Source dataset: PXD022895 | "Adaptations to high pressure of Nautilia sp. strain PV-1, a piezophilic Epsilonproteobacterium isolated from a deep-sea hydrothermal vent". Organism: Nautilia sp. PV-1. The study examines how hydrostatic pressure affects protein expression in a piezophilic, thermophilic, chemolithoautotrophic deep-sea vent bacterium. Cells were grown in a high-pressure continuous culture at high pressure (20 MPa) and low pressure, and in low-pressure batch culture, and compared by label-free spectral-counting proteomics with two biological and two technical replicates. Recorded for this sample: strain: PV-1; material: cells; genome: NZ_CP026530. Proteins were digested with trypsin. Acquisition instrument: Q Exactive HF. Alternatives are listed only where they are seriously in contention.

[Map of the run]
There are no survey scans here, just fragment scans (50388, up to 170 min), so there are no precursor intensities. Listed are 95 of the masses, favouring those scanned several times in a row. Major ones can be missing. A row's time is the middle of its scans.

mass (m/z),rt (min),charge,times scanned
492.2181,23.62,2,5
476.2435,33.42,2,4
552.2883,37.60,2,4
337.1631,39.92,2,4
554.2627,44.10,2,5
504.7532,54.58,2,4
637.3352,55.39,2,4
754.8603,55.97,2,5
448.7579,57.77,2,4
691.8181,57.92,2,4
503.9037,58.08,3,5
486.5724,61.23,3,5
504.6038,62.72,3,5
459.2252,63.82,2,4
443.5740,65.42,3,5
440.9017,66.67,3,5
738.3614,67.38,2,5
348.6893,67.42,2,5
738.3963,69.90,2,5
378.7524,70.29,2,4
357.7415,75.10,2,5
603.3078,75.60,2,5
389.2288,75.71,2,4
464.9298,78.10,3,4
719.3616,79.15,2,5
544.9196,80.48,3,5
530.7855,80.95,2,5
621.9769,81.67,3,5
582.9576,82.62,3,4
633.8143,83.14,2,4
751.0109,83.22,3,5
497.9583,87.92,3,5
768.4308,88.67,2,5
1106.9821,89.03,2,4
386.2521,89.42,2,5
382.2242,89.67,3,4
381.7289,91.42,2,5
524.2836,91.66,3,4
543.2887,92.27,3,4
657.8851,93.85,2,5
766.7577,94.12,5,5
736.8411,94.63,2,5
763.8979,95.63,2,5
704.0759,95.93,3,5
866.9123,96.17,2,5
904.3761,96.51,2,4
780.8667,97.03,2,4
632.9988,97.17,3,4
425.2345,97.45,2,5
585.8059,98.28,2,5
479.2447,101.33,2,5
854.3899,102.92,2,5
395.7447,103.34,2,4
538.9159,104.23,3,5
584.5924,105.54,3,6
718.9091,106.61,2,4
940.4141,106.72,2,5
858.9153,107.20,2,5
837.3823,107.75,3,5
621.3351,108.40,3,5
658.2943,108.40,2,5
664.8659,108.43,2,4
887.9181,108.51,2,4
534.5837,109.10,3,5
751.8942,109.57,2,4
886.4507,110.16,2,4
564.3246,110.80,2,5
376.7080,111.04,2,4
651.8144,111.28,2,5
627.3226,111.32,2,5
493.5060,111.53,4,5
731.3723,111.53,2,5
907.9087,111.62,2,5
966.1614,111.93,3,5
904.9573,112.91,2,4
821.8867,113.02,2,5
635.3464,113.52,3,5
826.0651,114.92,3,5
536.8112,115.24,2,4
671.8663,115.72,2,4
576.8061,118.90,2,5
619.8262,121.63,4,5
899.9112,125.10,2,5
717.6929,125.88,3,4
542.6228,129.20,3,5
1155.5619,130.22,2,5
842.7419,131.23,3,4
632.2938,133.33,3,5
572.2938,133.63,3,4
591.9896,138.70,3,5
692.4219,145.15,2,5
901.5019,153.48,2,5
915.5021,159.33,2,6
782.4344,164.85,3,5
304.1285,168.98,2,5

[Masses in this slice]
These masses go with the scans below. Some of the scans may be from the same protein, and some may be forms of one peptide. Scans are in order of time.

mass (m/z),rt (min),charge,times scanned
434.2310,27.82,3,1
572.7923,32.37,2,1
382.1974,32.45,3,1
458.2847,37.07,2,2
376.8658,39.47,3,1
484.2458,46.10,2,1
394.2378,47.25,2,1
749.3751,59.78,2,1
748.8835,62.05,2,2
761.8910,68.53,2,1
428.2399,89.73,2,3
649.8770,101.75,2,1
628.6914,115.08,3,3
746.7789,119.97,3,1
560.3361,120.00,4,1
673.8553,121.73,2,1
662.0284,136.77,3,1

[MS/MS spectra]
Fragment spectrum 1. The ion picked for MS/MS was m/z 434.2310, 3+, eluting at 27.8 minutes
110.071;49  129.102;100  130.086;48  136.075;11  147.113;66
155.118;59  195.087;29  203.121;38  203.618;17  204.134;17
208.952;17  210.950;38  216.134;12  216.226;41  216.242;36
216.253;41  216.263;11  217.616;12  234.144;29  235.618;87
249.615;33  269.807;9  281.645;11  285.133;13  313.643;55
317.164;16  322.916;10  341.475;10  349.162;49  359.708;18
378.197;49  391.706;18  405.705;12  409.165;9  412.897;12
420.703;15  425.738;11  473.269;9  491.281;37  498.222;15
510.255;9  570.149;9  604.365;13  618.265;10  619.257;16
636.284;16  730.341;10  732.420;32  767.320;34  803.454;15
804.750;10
Peak labels:
| m/z | ion |
|---|---|
| 110.071 | H immonium |
| 129.102 | y1-H2O |
| 130.086 | y1-NH3 |
| 147.113 | y1 |
| 216.134 | y2-H2O |
| 234.144 | y2 |
| 249.615 | b4 2+ |
| 285.133 | b5 2+ |
| 313.643 | b6 2+ |
| 349.162 | b7 2+ |
| 378.197 | y4 |
| 405.705 | b8 2+ |
| 412.897 | p-CH4SO 3+ |
| 473.269 | y5-H2O |
| 491.281 | y5 |
| 498.222 | b4 |
| 604.365 | y6 |
| 732.420 | y8 |
| 803.454 | y9 |
Likeliest peptide: RM(ox)GHAGAIISGSK (99%)
Protein: Succinate--CoA ligase [ADP-forming] subunit alpha (sucD, B9L5I5, Nautilia profundicola)

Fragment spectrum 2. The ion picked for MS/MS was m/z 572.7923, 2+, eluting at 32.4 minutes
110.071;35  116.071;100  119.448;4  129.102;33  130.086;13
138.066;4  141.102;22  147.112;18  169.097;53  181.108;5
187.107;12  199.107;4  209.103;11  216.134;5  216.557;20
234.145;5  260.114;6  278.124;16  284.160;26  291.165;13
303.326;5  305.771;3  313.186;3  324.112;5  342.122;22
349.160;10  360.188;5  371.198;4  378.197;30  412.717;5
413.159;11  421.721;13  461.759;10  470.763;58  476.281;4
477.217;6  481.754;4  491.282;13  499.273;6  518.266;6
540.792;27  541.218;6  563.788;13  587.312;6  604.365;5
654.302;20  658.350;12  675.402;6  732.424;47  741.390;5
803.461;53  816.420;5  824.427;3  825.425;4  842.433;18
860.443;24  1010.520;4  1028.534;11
Compared with scan 1, this peptide measures about 156.10 Da lighter. Shared peaks include scan 1's y1, y2, y4, y5, y6, y8 and y9. Moved by the same mass: scan 1's b4 to 342.122 (b3 here).
Peak labels:
| m/z | ion |
|---|---|
| 110.071 | H immonium |
| 129.102 | y1-H2O |
| 130.086 | y1-NH3 |
| 147.112 | y1 |
| 181.108 | internal HA-CO |
| 209.103 | internal HA |
| 216.134 | y2-H2O |
| 234.145 | y2 |
| 278.124 | b3-CH4SO |
| 291.165 | y3 |
| 313.186 | internal AGAI |
| 324.112 | b3-H2O |
| 342.122 | b3 |
| 349.160 | b4-CH4SO |
| 360.188 | y4-H2O |
| 378.197 | y4 |
| 413.159 | b4 |
| 461.759 | y10-H2O 2+ |
| 470.763 | y10 2+ |
| 477.217 | b6-CH4SO |
| 491.282 | y5 |
| 499.273 | y11 2+ |
| 540.792 | p-CH4SO 2+ |
| 541.218 | b6 |
| 563.788 | p-H2O 2+ |
| 604.365 | y6 |
| 654.302 | b7 |
| 675.402 | y7 |
| 732.424 | y8 |
| 803.461 | y9 |
Likeliest peptide: M(ox)GHAGAIISGSK (99%)
Protein: Succinate--CoA ligase [ADP-forming] subunit alpha (sucD, B9L5I5, Nautilia profundicola)

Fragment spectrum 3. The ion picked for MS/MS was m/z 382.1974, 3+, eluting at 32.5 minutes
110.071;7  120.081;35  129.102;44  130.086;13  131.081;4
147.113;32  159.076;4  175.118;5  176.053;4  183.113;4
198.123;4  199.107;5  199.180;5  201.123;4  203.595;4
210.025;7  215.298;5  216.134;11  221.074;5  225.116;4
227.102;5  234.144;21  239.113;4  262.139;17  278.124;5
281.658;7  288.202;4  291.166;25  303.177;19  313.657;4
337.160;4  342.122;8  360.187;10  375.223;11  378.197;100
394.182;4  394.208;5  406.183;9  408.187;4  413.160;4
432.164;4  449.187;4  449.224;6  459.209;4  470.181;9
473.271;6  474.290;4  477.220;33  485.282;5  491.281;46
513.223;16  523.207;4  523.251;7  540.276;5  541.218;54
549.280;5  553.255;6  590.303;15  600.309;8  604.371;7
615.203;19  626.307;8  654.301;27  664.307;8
The same neutral mass as scan 2, at another charge and at about the same time. The peaks in common include that scan's b6, b7, y1, y2, y3, y4, y5 and y6.
Peak labels:
| m/z | ion |
|---|---|
| 110.071 | H immonium |
| 129.102 | y1-H2O |
| 130.086 | y1-NH3 |
| 147.113 | y1 |
| 183.113 | internal IS-H2O |
| 201.123 | internal IS |
| 216.134 | y2-H2O |
| 234.144 | y2 |
| 278.124 | b3-CH4SO |
| 291.166 | y3 |
| 337.160 | internal HAGA |
| 342.122 | b3 |
| 360.187 | y4-H2O |
| 378.197 | y4 |
| 406.183 | b5-CH4SO |
| 413.160 | b4 |
| 470.181 | b5 |
| 473.271 | y5-H2O |
| 477.220 | b6-CH4SO |
| 491.281 | y5 |
| 513.223 | a6 |
| 523.207 | b6-H2O |
| 541.218 | b6 |
| 590.303 | b7-CH4SO |
| 604.371 | y6 |
| 626.307 | a7 |
| 654.301 | b7 |
Likeliest peptide: M(ox)GHAGAIISGSK (99%)
Protein: Succinate--CoA ligase [ADP-forming] subunit alpha (sucD, B9L5I5, Nautilia profundicola)

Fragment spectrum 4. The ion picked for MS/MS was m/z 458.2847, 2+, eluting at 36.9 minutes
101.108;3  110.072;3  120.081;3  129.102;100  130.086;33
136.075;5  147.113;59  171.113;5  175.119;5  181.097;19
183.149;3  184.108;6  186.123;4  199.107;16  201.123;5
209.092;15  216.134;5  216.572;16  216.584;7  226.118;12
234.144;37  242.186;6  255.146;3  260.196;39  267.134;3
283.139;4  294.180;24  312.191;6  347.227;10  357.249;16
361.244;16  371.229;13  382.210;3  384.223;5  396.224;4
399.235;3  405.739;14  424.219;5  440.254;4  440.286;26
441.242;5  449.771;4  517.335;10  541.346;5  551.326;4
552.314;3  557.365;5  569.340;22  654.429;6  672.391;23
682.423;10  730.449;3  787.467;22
Peak labels:
| m/z | ion |
|---|---|
| 101.108 | a1 |
| 129.102 | y1-H2O |
| 130.086 | y1-NH3 |
| 147.113 | y1 |
| 186.123 | b2 |
| 216.134 | y2-H2O |
| 234.144 | y2 |
| 283.139 | b3-NH3 |
| 347.227 | y3 |
| 371.229 | internal GLIS |
| 382.210 | b4-NH3 |
| 384.223 | internal NVGL |
| 399.235 | b4 |
| 449.771 | p-NH3 2+ |
| 517.335 | y5 |
| 541.346 | a6 |
| 551.326 | b6-H2O |
| 552.314 | b6-NH3 |
| 569.340 | b6 |
| 654.429 | a7 |
| 682.423 | b7 |
| 730.449 | y7 |
| 787.467 | y8 |
Likeliest peptide: KGNVGLISK (99%)
Protein: Succinate--CoA ligase [ADP-forming] subunit alpha (sucD, B9L5I5, Nautilia profundicola)

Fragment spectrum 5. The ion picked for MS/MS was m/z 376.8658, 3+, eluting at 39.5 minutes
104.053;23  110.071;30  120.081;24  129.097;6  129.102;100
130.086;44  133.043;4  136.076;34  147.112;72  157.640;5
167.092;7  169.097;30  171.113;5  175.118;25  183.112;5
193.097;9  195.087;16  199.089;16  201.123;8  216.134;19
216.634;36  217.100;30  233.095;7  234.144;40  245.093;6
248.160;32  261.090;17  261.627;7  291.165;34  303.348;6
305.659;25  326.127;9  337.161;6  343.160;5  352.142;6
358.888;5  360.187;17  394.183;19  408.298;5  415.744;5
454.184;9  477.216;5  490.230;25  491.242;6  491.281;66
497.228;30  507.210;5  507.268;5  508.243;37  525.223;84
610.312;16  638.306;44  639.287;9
Compared with scan 2, this peptide measures about 15.99 Da lighter. The peaks in common include that scan's y1, y2, y3 and y5. Shifted by that mass: scan 2's b3 to 326.127, b6 to 525.223, b7 to 638.306.
Peak labels:
| m/z | ion |
|---|---|
| 104.053 | M immonium |
| 110.071 | H immonium |
| 129.102 | y1-H2O |
| 130.086 | y1-NH3 |
| 147.112 | y1 |
| 167.092 | internal GH-CO |
| 183.112 | internal IS-H2O |
| 195.087 | internal GH |
| 201.123 | internal IS |
| 216.134 | y2-H2O |
| 234.144 | y2 |
| 291.165 | y3 |
| 326.127 | b3 |
| 337.161 | internal HAGA |
| 360.187 | y4-H2O |
| 454.184 | b5 |
| 491.281 | y5 |
| 497.228 | a6 |
| 507.210 | b6-H2O |
| 525.223 | b6 |
| 610.312 | a7 |
| 638.306 | b7 |
Likeliest peptide: MGHAGAIISGSK (99%)
Protein: Succinate--CoA ligase [ADP-forming] subunit alpha (sucD, B9L5I5, Nautilia profundicola)

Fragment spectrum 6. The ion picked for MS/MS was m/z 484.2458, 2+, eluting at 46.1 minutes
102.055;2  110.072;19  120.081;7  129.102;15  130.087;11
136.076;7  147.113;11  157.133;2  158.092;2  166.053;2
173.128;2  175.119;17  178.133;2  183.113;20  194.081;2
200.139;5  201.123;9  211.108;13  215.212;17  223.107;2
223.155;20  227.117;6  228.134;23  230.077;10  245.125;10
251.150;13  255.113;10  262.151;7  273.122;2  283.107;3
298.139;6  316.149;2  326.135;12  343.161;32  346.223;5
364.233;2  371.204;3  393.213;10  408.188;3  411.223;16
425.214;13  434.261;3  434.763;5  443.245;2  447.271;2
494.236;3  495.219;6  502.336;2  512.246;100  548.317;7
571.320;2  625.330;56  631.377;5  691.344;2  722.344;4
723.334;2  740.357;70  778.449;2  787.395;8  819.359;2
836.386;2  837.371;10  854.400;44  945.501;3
Peak labels:
| m/z | ion |
|---|---|
| 136.076 | Y immonium |
| 158.092 | y1-NH3 |
| 173.128 | internal IS-CO |
| 175.119 | y1 |
| 183.113 | internal IS-H2O |
| 200.139 | a2 |
| 201.123 | internal IS |
| 211.108 | b2-NH3 |
| 228.134 | b2 |
| 230.077 | internal ND |
| 245.125 | y2-NH3 |
| 262.151 | y2 |
| 298.139 | internal DIS-H2O |
| 316.149 | internal DIS |
| 326.135 | b3-NH3 |
| 343.161 | b3 |
| 408.188 | y3-NH3 |
| 425.214 | y3 |
| 494.236 | y4-H2O |
| 495.219 | y4-NH3 |
| 512.246 | y4 |
| 625.330 | y5 |
| 722.344 | y6-H2O |
| 723.334 | y6-NH3 |
| 740.357 | y6 |
| 836.386 | y7-H2O |
| 837.371 | y7-NH3 |
| 854.400 | y7 |
Likeliest peptide: LNDISYSR (99%)
Protein: Large ribosomal subunit protein bL20 (rplT, B9L884, Nautilia profundicola)
Likely also present: HIITTVSEHSSIK, charge 3, m/z 484.60; its peaks: y1 147.113, b2 251.150, b3 364.233, y4 434.261, y5 571.320, y7 787.395

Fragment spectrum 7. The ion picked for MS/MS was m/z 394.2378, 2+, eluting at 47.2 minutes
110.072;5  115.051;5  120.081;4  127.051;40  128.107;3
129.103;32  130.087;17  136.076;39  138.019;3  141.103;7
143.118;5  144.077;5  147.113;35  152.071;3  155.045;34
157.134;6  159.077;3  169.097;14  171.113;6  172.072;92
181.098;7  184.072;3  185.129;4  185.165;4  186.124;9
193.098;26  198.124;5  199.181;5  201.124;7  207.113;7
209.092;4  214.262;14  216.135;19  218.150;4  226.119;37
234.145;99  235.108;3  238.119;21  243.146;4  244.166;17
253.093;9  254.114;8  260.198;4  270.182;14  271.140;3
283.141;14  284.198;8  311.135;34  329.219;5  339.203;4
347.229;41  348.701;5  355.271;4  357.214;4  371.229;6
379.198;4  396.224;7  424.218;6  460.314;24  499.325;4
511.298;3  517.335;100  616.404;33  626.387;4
Compared with scan 4, this peptide measures about 128.09 Da lighter. Shared peaks include that scan's y1, y2, y3 and y5. Shifted by that mass: that scan's b4 to 271.140 (b3 here).
Peak labels:
| m/z | ion |
|---|---|
| 129.103 | y1-H2O |
| 130.087 | y1-NH3 |
| 143.118 | internal GL-CO |
| 144.077 | a2 |
| 147.113 | y1 |
| 155.045 | b2-NH3 |
| 171.113 | internal GL |
| 172.072 | b2 |
| 201.124 | internal IS |
| 216.135 | y2-H2O |
| 234.145 | y2 |
| 243.146 | a3 |
| 254.114 | b3-NH3 |
| 270.182 | internal VGL |
| 271.140 | b3 |
| 284.198 | internal GLI |
| 311.135 | b4-NH3 |
| 329.219 | y3-H2O |
| 347.229 | y3 |
| 357.214 | y7-NH3 2+ |
| 371.229 | internal GLIS |
| 424.218 | b5-NH3 |
| 460.314 | y4 |
| 499.325 | y5-H2O |
| 517.335 | y5 |
| 616.404 | y6 |
Likeliest peptide: GNVGLISK (95%)
Protein: Succinate--CoA ligase [ADP-forming] subunit alpha (sucD, B9L5I5, Nautilia profundicola)

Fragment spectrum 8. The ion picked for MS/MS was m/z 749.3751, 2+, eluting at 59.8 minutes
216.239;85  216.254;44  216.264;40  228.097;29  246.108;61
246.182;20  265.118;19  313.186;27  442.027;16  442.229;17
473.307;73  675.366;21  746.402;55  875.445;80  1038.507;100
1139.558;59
Peak labels:
| m/z | ion |
|---|---|
| 228.097 | b3-H2O |
| 246.108 | b3 |
| 246.182 | y2 |
| 265.118 | internal TY |
| 442.229 | b5-H2O |
| 473.307 | y4 |
| 675.366 | y6 |
| 746.402 | y7 |
| 875.445 | y8 |
| 1038.507 | y9 |
| 1139.558 | y10 |
Likeliest peptide: SGTLTYEASN(deam)QVVK (95%)
Protein: Succinate--CoA ligase [ADP-forming] subunit alpha (sucD, B9L5I5, Nautilia profundicola)

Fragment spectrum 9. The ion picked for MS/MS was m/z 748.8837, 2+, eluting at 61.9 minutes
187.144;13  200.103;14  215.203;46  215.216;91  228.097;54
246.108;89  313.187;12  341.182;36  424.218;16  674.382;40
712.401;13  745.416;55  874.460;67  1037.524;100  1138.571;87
Relative to scan 8, the neutral mass is about 0.98 Da lighter. Shared peaks include scan 8's b3. Moved by the same mass: scan 8's y6 to 674.382, y7 to 745.416, y8 to 874.460, y9 to 1037.524, y10 to 1138.571.
Peak labels:
| m/z | ion |
|---|---|
| 228.097 | b3-H2O |
| 246.108 | b3 |
| 341.182 | b4-H2O |
| 674.382 | y6 |
| 745.416 | y7 |
| 874.460 | y8 |
| 1037.524 | y9 |
| 1138.571 | y10 |
Likeliest peptide: SGTLTYEASNQVVK (90%)
Protein: Succinate--CoA ligase [ADP-forming] subunit alpha (sucD, B9L5I5, Nautilia profundicola)

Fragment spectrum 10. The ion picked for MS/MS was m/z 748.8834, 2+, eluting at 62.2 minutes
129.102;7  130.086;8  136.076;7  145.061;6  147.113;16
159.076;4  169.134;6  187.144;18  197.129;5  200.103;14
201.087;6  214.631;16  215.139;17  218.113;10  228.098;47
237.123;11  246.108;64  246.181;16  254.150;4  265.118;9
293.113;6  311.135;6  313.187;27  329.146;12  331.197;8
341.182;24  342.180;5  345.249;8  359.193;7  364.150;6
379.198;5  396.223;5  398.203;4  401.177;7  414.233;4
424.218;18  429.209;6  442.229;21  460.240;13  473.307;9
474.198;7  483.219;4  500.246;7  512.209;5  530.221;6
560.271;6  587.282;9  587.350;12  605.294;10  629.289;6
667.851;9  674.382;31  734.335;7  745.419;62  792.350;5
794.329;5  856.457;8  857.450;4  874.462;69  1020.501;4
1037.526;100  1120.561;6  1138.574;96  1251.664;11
The same precursor as scan 9 and at about the same time. The peaks in common include that scan's b3, y6, y7, y8, y9 and y10.
Peak labels:
| m/z | ion |
|---|---|
| 129.102 | y1-H2O |
| 130.086 | y1-NH3 |
| 136.076 | Y immonium |
| 145.061 | b2 |
| 147.113 | y1 |
| 159.076 | internal GT |
| 187.144 | internal TL-CO |
| 197.129 | internal TL-H2O |
| 201.087 | internal EA |
| 215.139 | internal TL |
| 218.113 | a3 |
| 228.098 | b3-H2O |
| 237.123 | internal TY-CO |
| 246.108 | b3 |
| 246.181 | y2 |
| 265.118 | internal TY |
| 293.113 | internal YE |
| 331.197 | a4 |
| 341.182 | b4-H2O |
| 342.180 | internal NQV |
| 345.249 | y3 |
| 359.193 | b4 |
| 364.150 | internal YEA |
| 401.177 | internal ASNQ |
| 429.209 | internal SNQV |
| 442.229 | b5-H2O |
| 460.240 | b5 |
| 473.307 | y4 |
| 587.350 | y5 |
| 605.294 | b6-H2O |
| 667.851 | y12-H2O 2+ |
| 674.382 | y6 |
| 734.335 | b7-H2O |
| 745.419 | y7 |
| 856.457 | y8-H2O |
| 874.462 | y8 |
| 1020.501 | y9-NH3 |
| 1037.526 | y9 |
| 1120.561 | y10-H2O |
| 1138.574 | y10 |
| 1251.664 | y11 |
Likeliest peptide: SGTLTYEASNQVVK (99%)
Protein: Succinate--CoA ligase [ADP-forming] subunit alpha (sucD, B9L5I5, Nautilia profundicola)

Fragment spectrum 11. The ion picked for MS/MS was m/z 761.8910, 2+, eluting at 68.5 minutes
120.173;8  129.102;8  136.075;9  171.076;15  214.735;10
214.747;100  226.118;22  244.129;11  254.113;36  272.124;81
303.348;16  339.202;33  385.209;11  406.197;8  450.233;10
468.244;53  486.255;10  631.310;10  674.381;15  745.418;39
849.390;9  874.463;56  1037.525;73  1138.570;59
Against scan 9, this peptide measures about 26.01 Da heavier. Recurring here: that scan's y6, y7, y8, y9 and y10. Shifted by that mass: scan 9's b3 to 272.124.
Peak labels:
| m/z | ion |
|---|---|
| 129.102 | y1-H2O |
| 136.075 | Y immonium |
| 171.076 | b2 |
| 244.129 | a3 |
| 254.113 | b3-H2O |
| 272.124 | b3 |
| 385.209 | b4 |
| 468.244 | b5-H2O |
| 486.255 | b5 |
| 631.310 | b6-H2O |
| 674.381 | y6 |
| 745.418 | y7 |
| 849.390 | b8 |
| 874.463 | y8 |
| 1037.525 | y9 |
| 1138.570 | y10 |
Likeliest peptide: (+26)-SGTLTYEASNQVVK (85%) or none of these (15%)
Protein: Succinate--CoA ligase [ADP-forming] subunit alpha (sucD, B9L5I5, Nautilia profundicola)

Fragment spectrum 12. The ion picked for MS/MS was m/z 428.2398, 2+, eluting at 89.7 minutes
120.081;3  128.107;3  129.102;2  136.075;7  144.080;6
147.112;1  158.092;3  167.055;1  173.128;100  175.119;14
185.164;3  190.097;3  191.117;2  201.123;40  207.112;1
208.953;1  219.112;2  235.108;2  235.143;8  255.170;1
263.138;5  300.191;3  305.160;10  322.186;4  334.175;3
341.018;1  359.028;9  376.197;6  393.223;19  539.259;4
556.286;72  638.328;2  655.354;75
Peak labels:
| m/z | ion |
|---|---|
| 120.081 | F immonium |
| 136.075 | Y immonium |
| 158.092 | y1-NH3 |
| 173.128 | a2 |
| 175.119 | y1 |
| 191.117 | internal AF-CO |
| 201.123 | b2 |
| 207.112 | internal YA-CO |
| 219.112 | internal AF |
| 235.108 | internal YA |
| 235.143 | internal VY-CO |
| 263.138 | internal VY |
| 300.191 | b3 |
| 305.160 | y2-NH3 |
| 322.186 | y2 |
| 334.175 | internal VYA |
| 376.197 | y3-NH3 |
| 393.223 | y3 |
| 539.259 | y4-NH3 |
| 556.286 | y4 |
| 638.328 | y5-NH3 |
| 655.354 | y5 |
Likeliest peptide: SLVYAFR (99%)
Protein: Large ribosomal subunit protein bL20 (rplT, B9L884, Nautilia profundicola)

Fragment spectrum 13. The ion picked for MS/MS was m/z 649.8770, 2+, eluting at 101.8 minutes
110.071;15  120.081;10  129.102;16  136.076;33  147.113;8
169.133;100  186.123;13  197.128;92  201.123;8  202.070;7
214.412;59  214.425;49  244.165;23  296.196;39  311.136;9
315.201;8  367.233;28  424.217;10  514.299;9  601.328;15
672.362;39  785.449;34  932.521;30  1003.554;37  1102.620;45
Peak labels:
| m/z | ion |
|---|---|
| 120.081 | F immonium |
| 129.102 | y1-H2O |
| 147.113 | y1 |
| 169.133 | a2 |
| 197.128 | b2 |
| 244.165 | y2 |
| 296.196 | b3 |
| 315.201 | y3 |
| 367.233 | b4 |
| 514.299 | b5 |
| 601.328 | y6 |
| 672.362 | y7 |
| 785.449 | y8 |
| 932.521 | y9 |
| 1003.554 | y10 |
| 1102.620 | y11 |
Likeliest peptide: PVVAFIAGQTAPK (99%)
Protein: Succinate--CoA ligase [ADP-forming] subunit alpha (sucD, B9L5I5, Nautilia profundicola)

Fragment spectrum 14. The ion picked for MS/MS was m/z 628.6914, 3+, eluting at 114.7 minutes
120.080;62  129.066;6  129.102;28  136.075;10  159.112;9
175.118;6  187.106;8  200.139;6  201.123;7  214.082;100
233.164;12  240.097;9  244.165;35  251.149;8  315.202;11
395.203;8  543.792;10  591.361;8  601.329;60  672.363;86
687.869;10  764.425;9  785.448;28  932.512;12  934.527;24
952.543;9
Relative to scan 13, this peptide measures about 585.31 Da heavier. Recurring here: that scan's y2, y3, y6, y7, y8 and y9. Shifted by that mass: scan 13's b4 to 952.543 (b9 here).
Peak labels:
| m/z | ion |
|---|---|
| 120.080 | F immonium |
| 129.066 | internal AG |
| 129.102 | y1-H2O |
| 201.123 | internal IS |
| 240.097 | b2-H2O |
| 244.165 | y2 |
| 315.202 | y3 |
| 601.329 | y6 |
| 672.363 | y7 |
| 764.425 | b7-H2O |
| 785.448 | y8 |
| 932.512 | y9 |
| 934.527 | b9-H2O |
| 952.543 | b9 |
Likeliest peptide: EQISKPVVAFIAGQTAPK (90%)
Protein: Succinate--CoA ligase [ADP-forming] subunit alpha (sucD, B9L5I5, Nautilia profundicola)

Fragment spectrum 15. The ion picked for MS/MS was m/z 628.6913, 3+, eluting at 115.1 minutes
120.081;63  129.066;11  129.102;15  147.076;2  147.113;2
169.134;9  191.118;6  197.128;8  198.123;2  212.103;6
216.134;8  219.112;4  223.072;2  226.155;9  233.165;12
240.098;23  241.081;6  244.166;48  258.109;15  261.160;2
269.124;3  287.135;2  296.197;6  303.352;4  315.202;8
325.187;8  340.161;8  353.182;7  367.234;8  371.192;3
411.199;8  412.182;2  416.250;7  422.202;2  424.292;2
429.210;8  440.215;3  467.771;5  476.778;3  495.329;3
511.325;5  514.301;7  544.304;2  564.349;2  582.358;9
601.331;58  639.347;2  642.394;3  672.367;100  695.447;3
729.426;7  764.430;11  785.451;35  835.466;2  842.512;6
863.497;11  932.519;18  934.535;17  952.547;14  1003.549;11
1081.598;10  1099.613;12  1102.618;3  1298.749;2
Same precursor as scan 14 and at about the same time. Recurring here: that scan's b9, y2, y3, y6, y7, y8 and y9.
Peak labels:
| m/z | ion |
|---|---|
| 120.081 | F immonium |
| 129.066 | internal AG |
| 129.102 | y1-H2O |
| 147.113 | y1 |
| 169.134 | internal PV-CO |
| 191.118 | internal AF-CO |
| 197.128 | internal PV |
| 198.123 | internal SK-H2O |
| 216.134 | internal SK |
| 219.112 | internal AF |
| 226.155 | y2-H2O |
| 233.165 | internal FI-CO |
| 240.098 | b2-H2O |
| 241.081 | b2-NH3 |
| 244.166 | y2 |
| 258.109 | b2 |
| 261.160 | internal FI |
| 269.124 | internal GQT-H2O |
| 287.135 | internal GQT |
| 296.197 | internal PVV |
| 315.202 | y3 |
| 353.182 | b3-H2O |
| 367.234 | internal PVVA |
| 371.192 | b3 |
| 416.250 | y4 |
| 424.292 | internal KPVV |
| 440.215 | b4-H2O |
| 467.771 | b9-H2O 2+ |
| 476.778 | b9 2+ |
| 514.301 | internal PVVAF |
| 544.304 | y5 |
| 601.331 | y6 |
| 672.367 | y7 |
| 764.430 | b7-H2O |
| 785.451 | y8 |
| 863.497 | b8-H2O |
| 932.519 | y9 |
| 934.535 | b9-H2O |
| 952.547 | b9 |
| 1003.549 | y10 |
| 1081.598 | b10-H2O |
| 1099.613 | b10 |
| 1102.618 | y11 |
| 1298.749 | y13 |
Likeliest peptide: EQISKPVVAFIAGQTAPK (99%)
Protein: Succinate--CoA ligase [ADP-forming] subunit alpha (sucD, B9L5I5, Nautilia profundicola)

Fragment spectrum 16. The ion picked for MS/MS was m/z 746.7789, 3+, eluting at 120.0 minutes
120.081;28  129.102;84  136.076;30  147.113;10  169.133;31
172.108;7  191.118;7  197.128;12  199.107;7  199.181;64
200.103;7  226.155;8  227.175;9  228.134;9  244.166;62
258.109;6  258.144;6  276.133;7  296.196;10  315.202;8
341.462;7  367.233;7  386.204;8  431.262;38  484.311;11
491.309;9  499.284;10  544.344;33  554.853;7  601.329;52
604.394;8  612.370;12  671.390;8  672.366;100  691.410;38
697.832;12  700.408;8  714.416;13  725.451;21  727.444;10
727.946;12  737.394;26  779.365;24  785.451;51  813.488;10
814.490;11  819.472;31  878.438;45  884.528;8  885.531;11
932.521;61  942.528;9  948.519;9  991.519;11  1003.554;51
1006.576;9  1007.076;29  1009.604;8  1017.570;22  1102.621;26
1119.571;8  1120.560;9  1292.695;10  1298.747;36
Against scan 14, this peptide measures about 354.26 Da heavier. Shared peaks include scan 14's y2, y3, y6, y7, y8 and y9.
Peak labels:
| m/z | ion |
|---|---|
| 120.081 | F immonium |
| 129.102 | y1-H2O |
| 147.113 | y1 |
| 169.133 | b3-H2O 2+ |
| 197.128 | internal PV |
| 199.181 | a2 |
| 226.155 | y2-H2O |
| 227.175 | b2 |
| 244.166 | y2 |
| 258.109 | internal EQ |
| 258.144 | internal KE |
| 296.196 | internal PVV |
| 315.202 | y3 |
| 367.233 | internal PVVA |
| 386.204 | internal KEQ |
| 431.262 | internal VAFI |
| 484.311 | b4 |
| 499.284 | internal IKEQ |
| 601.329 | y6 |
| 612.370 | b5 |
| 671.390 | y19 3+ |
| 672.366 | y7 |
| 725.451 | b6 |
| 727.444 | b13 2+ |
| 727.946 | b13 2+ isotope |
| 785.451 | y8 |
| 932.521 | y9 |
| 942.528 | y18 2+ |
| 1003.554 | y10 |
| 1006.576 | y19 2+ |
| 1102.621 | y11 |
| 1298.747 | y13 |
Likeliest peptide: LIKEQISKPVVAFIAGQTAPK (99%)
Protein: Succinate--CoA ligase [ADP-forming] subunit alpha (sucD, B9L5I5, Nautilia profundicola)

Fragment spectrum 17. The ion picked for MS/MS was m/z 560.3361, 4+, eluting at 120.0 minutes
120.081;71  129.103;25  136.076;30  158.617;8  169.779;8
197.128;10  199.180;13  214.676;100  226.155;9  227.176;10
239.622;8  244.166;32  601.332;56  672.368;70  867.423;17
The same neutral mass as scan 16, at another charge and at about the same time. The peaks in common include scan 16's b2, y2, y6 and y7.
Peak labels:
| m/z | ion |
|---|---|
| 120.081 | F immonium |
| 129.103 | y1-H2O |
| 197.128 | internal PV |
| 199.180 | a2 |
| 226.155 | y2-H2O |
| 227.176 | b2 |
| 244.166 | y2 |
| 601.332 | y6 |
| 672.368 | y7 |
Likeliest peptide: LIKEQISKPVVAFIAGQTAPK (60%) or none of these (40%)
Protein: Succinate--CoA ligase [ADP-forming] subunit alpha (sucD, B9L5I5, Nautilia profundicola), if the peptide is right

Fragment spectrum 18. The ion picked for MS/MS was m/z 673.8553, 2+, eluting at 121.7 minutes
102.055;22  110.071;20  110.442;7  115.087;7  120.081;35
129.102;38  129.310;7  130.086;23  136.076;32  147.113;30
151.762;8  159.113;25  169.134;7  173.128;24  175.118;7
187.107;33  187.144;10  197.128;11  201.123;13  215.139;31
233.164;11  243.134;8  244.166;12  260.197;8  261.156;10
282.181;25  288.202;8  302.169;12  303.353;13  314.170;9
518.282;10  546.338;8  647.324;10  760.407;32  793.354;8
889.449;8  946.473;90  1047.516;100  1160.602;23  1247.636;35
Peak labels:
| m/z | ion |
|---|---|
| 102.055 | E immonium |
| 129.102 | y1-H2O |
| 130.086 | y1-NH3 |
| 147.113 | y1 |
| 159.113 | a2 |
| 173.128 | internal SI-CO |
| 187.107 | b2 |
| 187.144 | internal IT-CO |
| 197.128 | internal IT-H2O |
| 201.123 | internal SI |
| 215.139 | internal IT |
| 243.134 | internal EL |
| 260.197 | y2 |
| 282.181 | b3-H2O |
| 302.169 | internal SIT |
| 518.282 | y4 |
| 647.324 | y5 |
| 760.407 | y6 |
| 889.449 | y7 |
| 946.473 | y8 |
| 1047.516 | y9 |
| 1160.602 | y10 |
| 1247.636 | y11 |
Likeliest peptide: VSITGELEEEIK (99%)
Protein: 4-hydroxy-3-methylbut-2-en-1-yl diphosphate synthase (flavodoxin) (ispG, B9LA27, Nautilia profundicola)

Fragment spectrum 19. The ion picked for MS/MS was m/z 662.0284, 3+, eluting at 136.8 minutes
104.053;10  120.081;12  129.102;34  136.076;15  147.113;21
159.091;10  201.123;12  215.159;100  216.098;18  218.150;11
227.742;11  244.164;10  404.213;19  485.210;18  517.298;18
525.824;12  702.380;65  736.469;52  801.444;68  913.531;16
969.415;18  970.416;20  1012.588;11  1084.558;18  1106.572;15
Peak labels:
| m/z | ion |
|---|---|
| 104.053 | M immonium |
| 129.102 | y1-H2O |
| 147.113 | y1 |
| 201.123 | y2-NH3 |
| 218.150 | y2 |
| 404.213 | y4 |
| 517.298 | y5 |
| 702.380 | y7 |
| 736.469 | b7 |
| 801.444 | y8 |
| 1084.558 | b10 |
Likeliest peptide: KPLNLAVMGC(cam)VVNAIGEAK (90%)
Protein: 4-hydroxy-3-methylbut-2-en-1-yl diphosphate synthase (flavodoxin) (ispG, B9LA27, Nautilia profundicola)

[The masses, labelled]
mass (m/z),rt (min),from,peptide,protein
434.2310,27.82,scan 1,RM(ox)GHAGAIISGSK,sucD
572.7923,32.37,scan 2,M(ox)GHAGAIISGSK,sucD
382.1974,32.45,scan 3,M(ox)GHAGAIISGSK,sucD
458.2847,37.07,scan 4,KGNVGLISK,sucD
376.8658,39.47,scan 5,MGHAGAIISGSK,sucD
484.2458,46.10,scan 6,LNDISYSR,rplT
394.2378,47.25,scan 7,GNVGLISK,sucD
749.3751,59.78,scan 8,SGTLTYEASN(deam)QVVK,sucD
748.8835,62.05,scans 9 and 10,SGTLTYEASNQVVK,sucD
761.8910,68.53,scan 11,(+26)-SGTLTYEASNQVVK,sucD
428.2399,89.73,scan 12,SLVYAFR,rplT
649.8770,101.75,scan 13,PVVAFIAGQTAPK,sucD
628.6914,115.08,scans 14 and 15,EQISKPVVAFIAGQTAPK,sucD
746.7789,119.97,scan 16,LIKEQISKPVVAFIAGQTAPK,sucD
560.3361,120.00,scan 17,LIKEQISKPVVAFIAGQTAPK (uncertain),"sucD, if the peptide is right"
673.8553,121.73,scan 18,VSITGELEEEIK,ispG
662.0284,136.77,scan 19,KPLNLAVMGC(cam)VVNAIGEAK,ispG

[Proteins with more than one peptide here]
- Scans 1, 2, 3, 4, 5, 7, 8, 9, 10, 11, 13, 14, 15 and 16: 8 peptides of Succinate--CoA ligase [ADP-forming] subunit alpha (sucD, B9L5I5, Nautilia profundicola). These scans cover residues 145-167, 221-241 and 244-256 of its 292 residues. Scan 17 may belong here too.
- Scans 6 and 12: 2 peptides of Large ribosomal subunit protein bL20 (rplT, B9L884, Nautilia profundicola). These scans cover residues 41-47 and 70-77 of its 116 residues.
- Scans 18 and 19: 2 peptides of 4-hydroxy-3-methylbut-2-en-1-yl diphosphate synthase (flavodoxin) (ispG, B9LA27, Nautilia profundicola). These scans cover residues 231-242 and 289-307 of its 350 residues.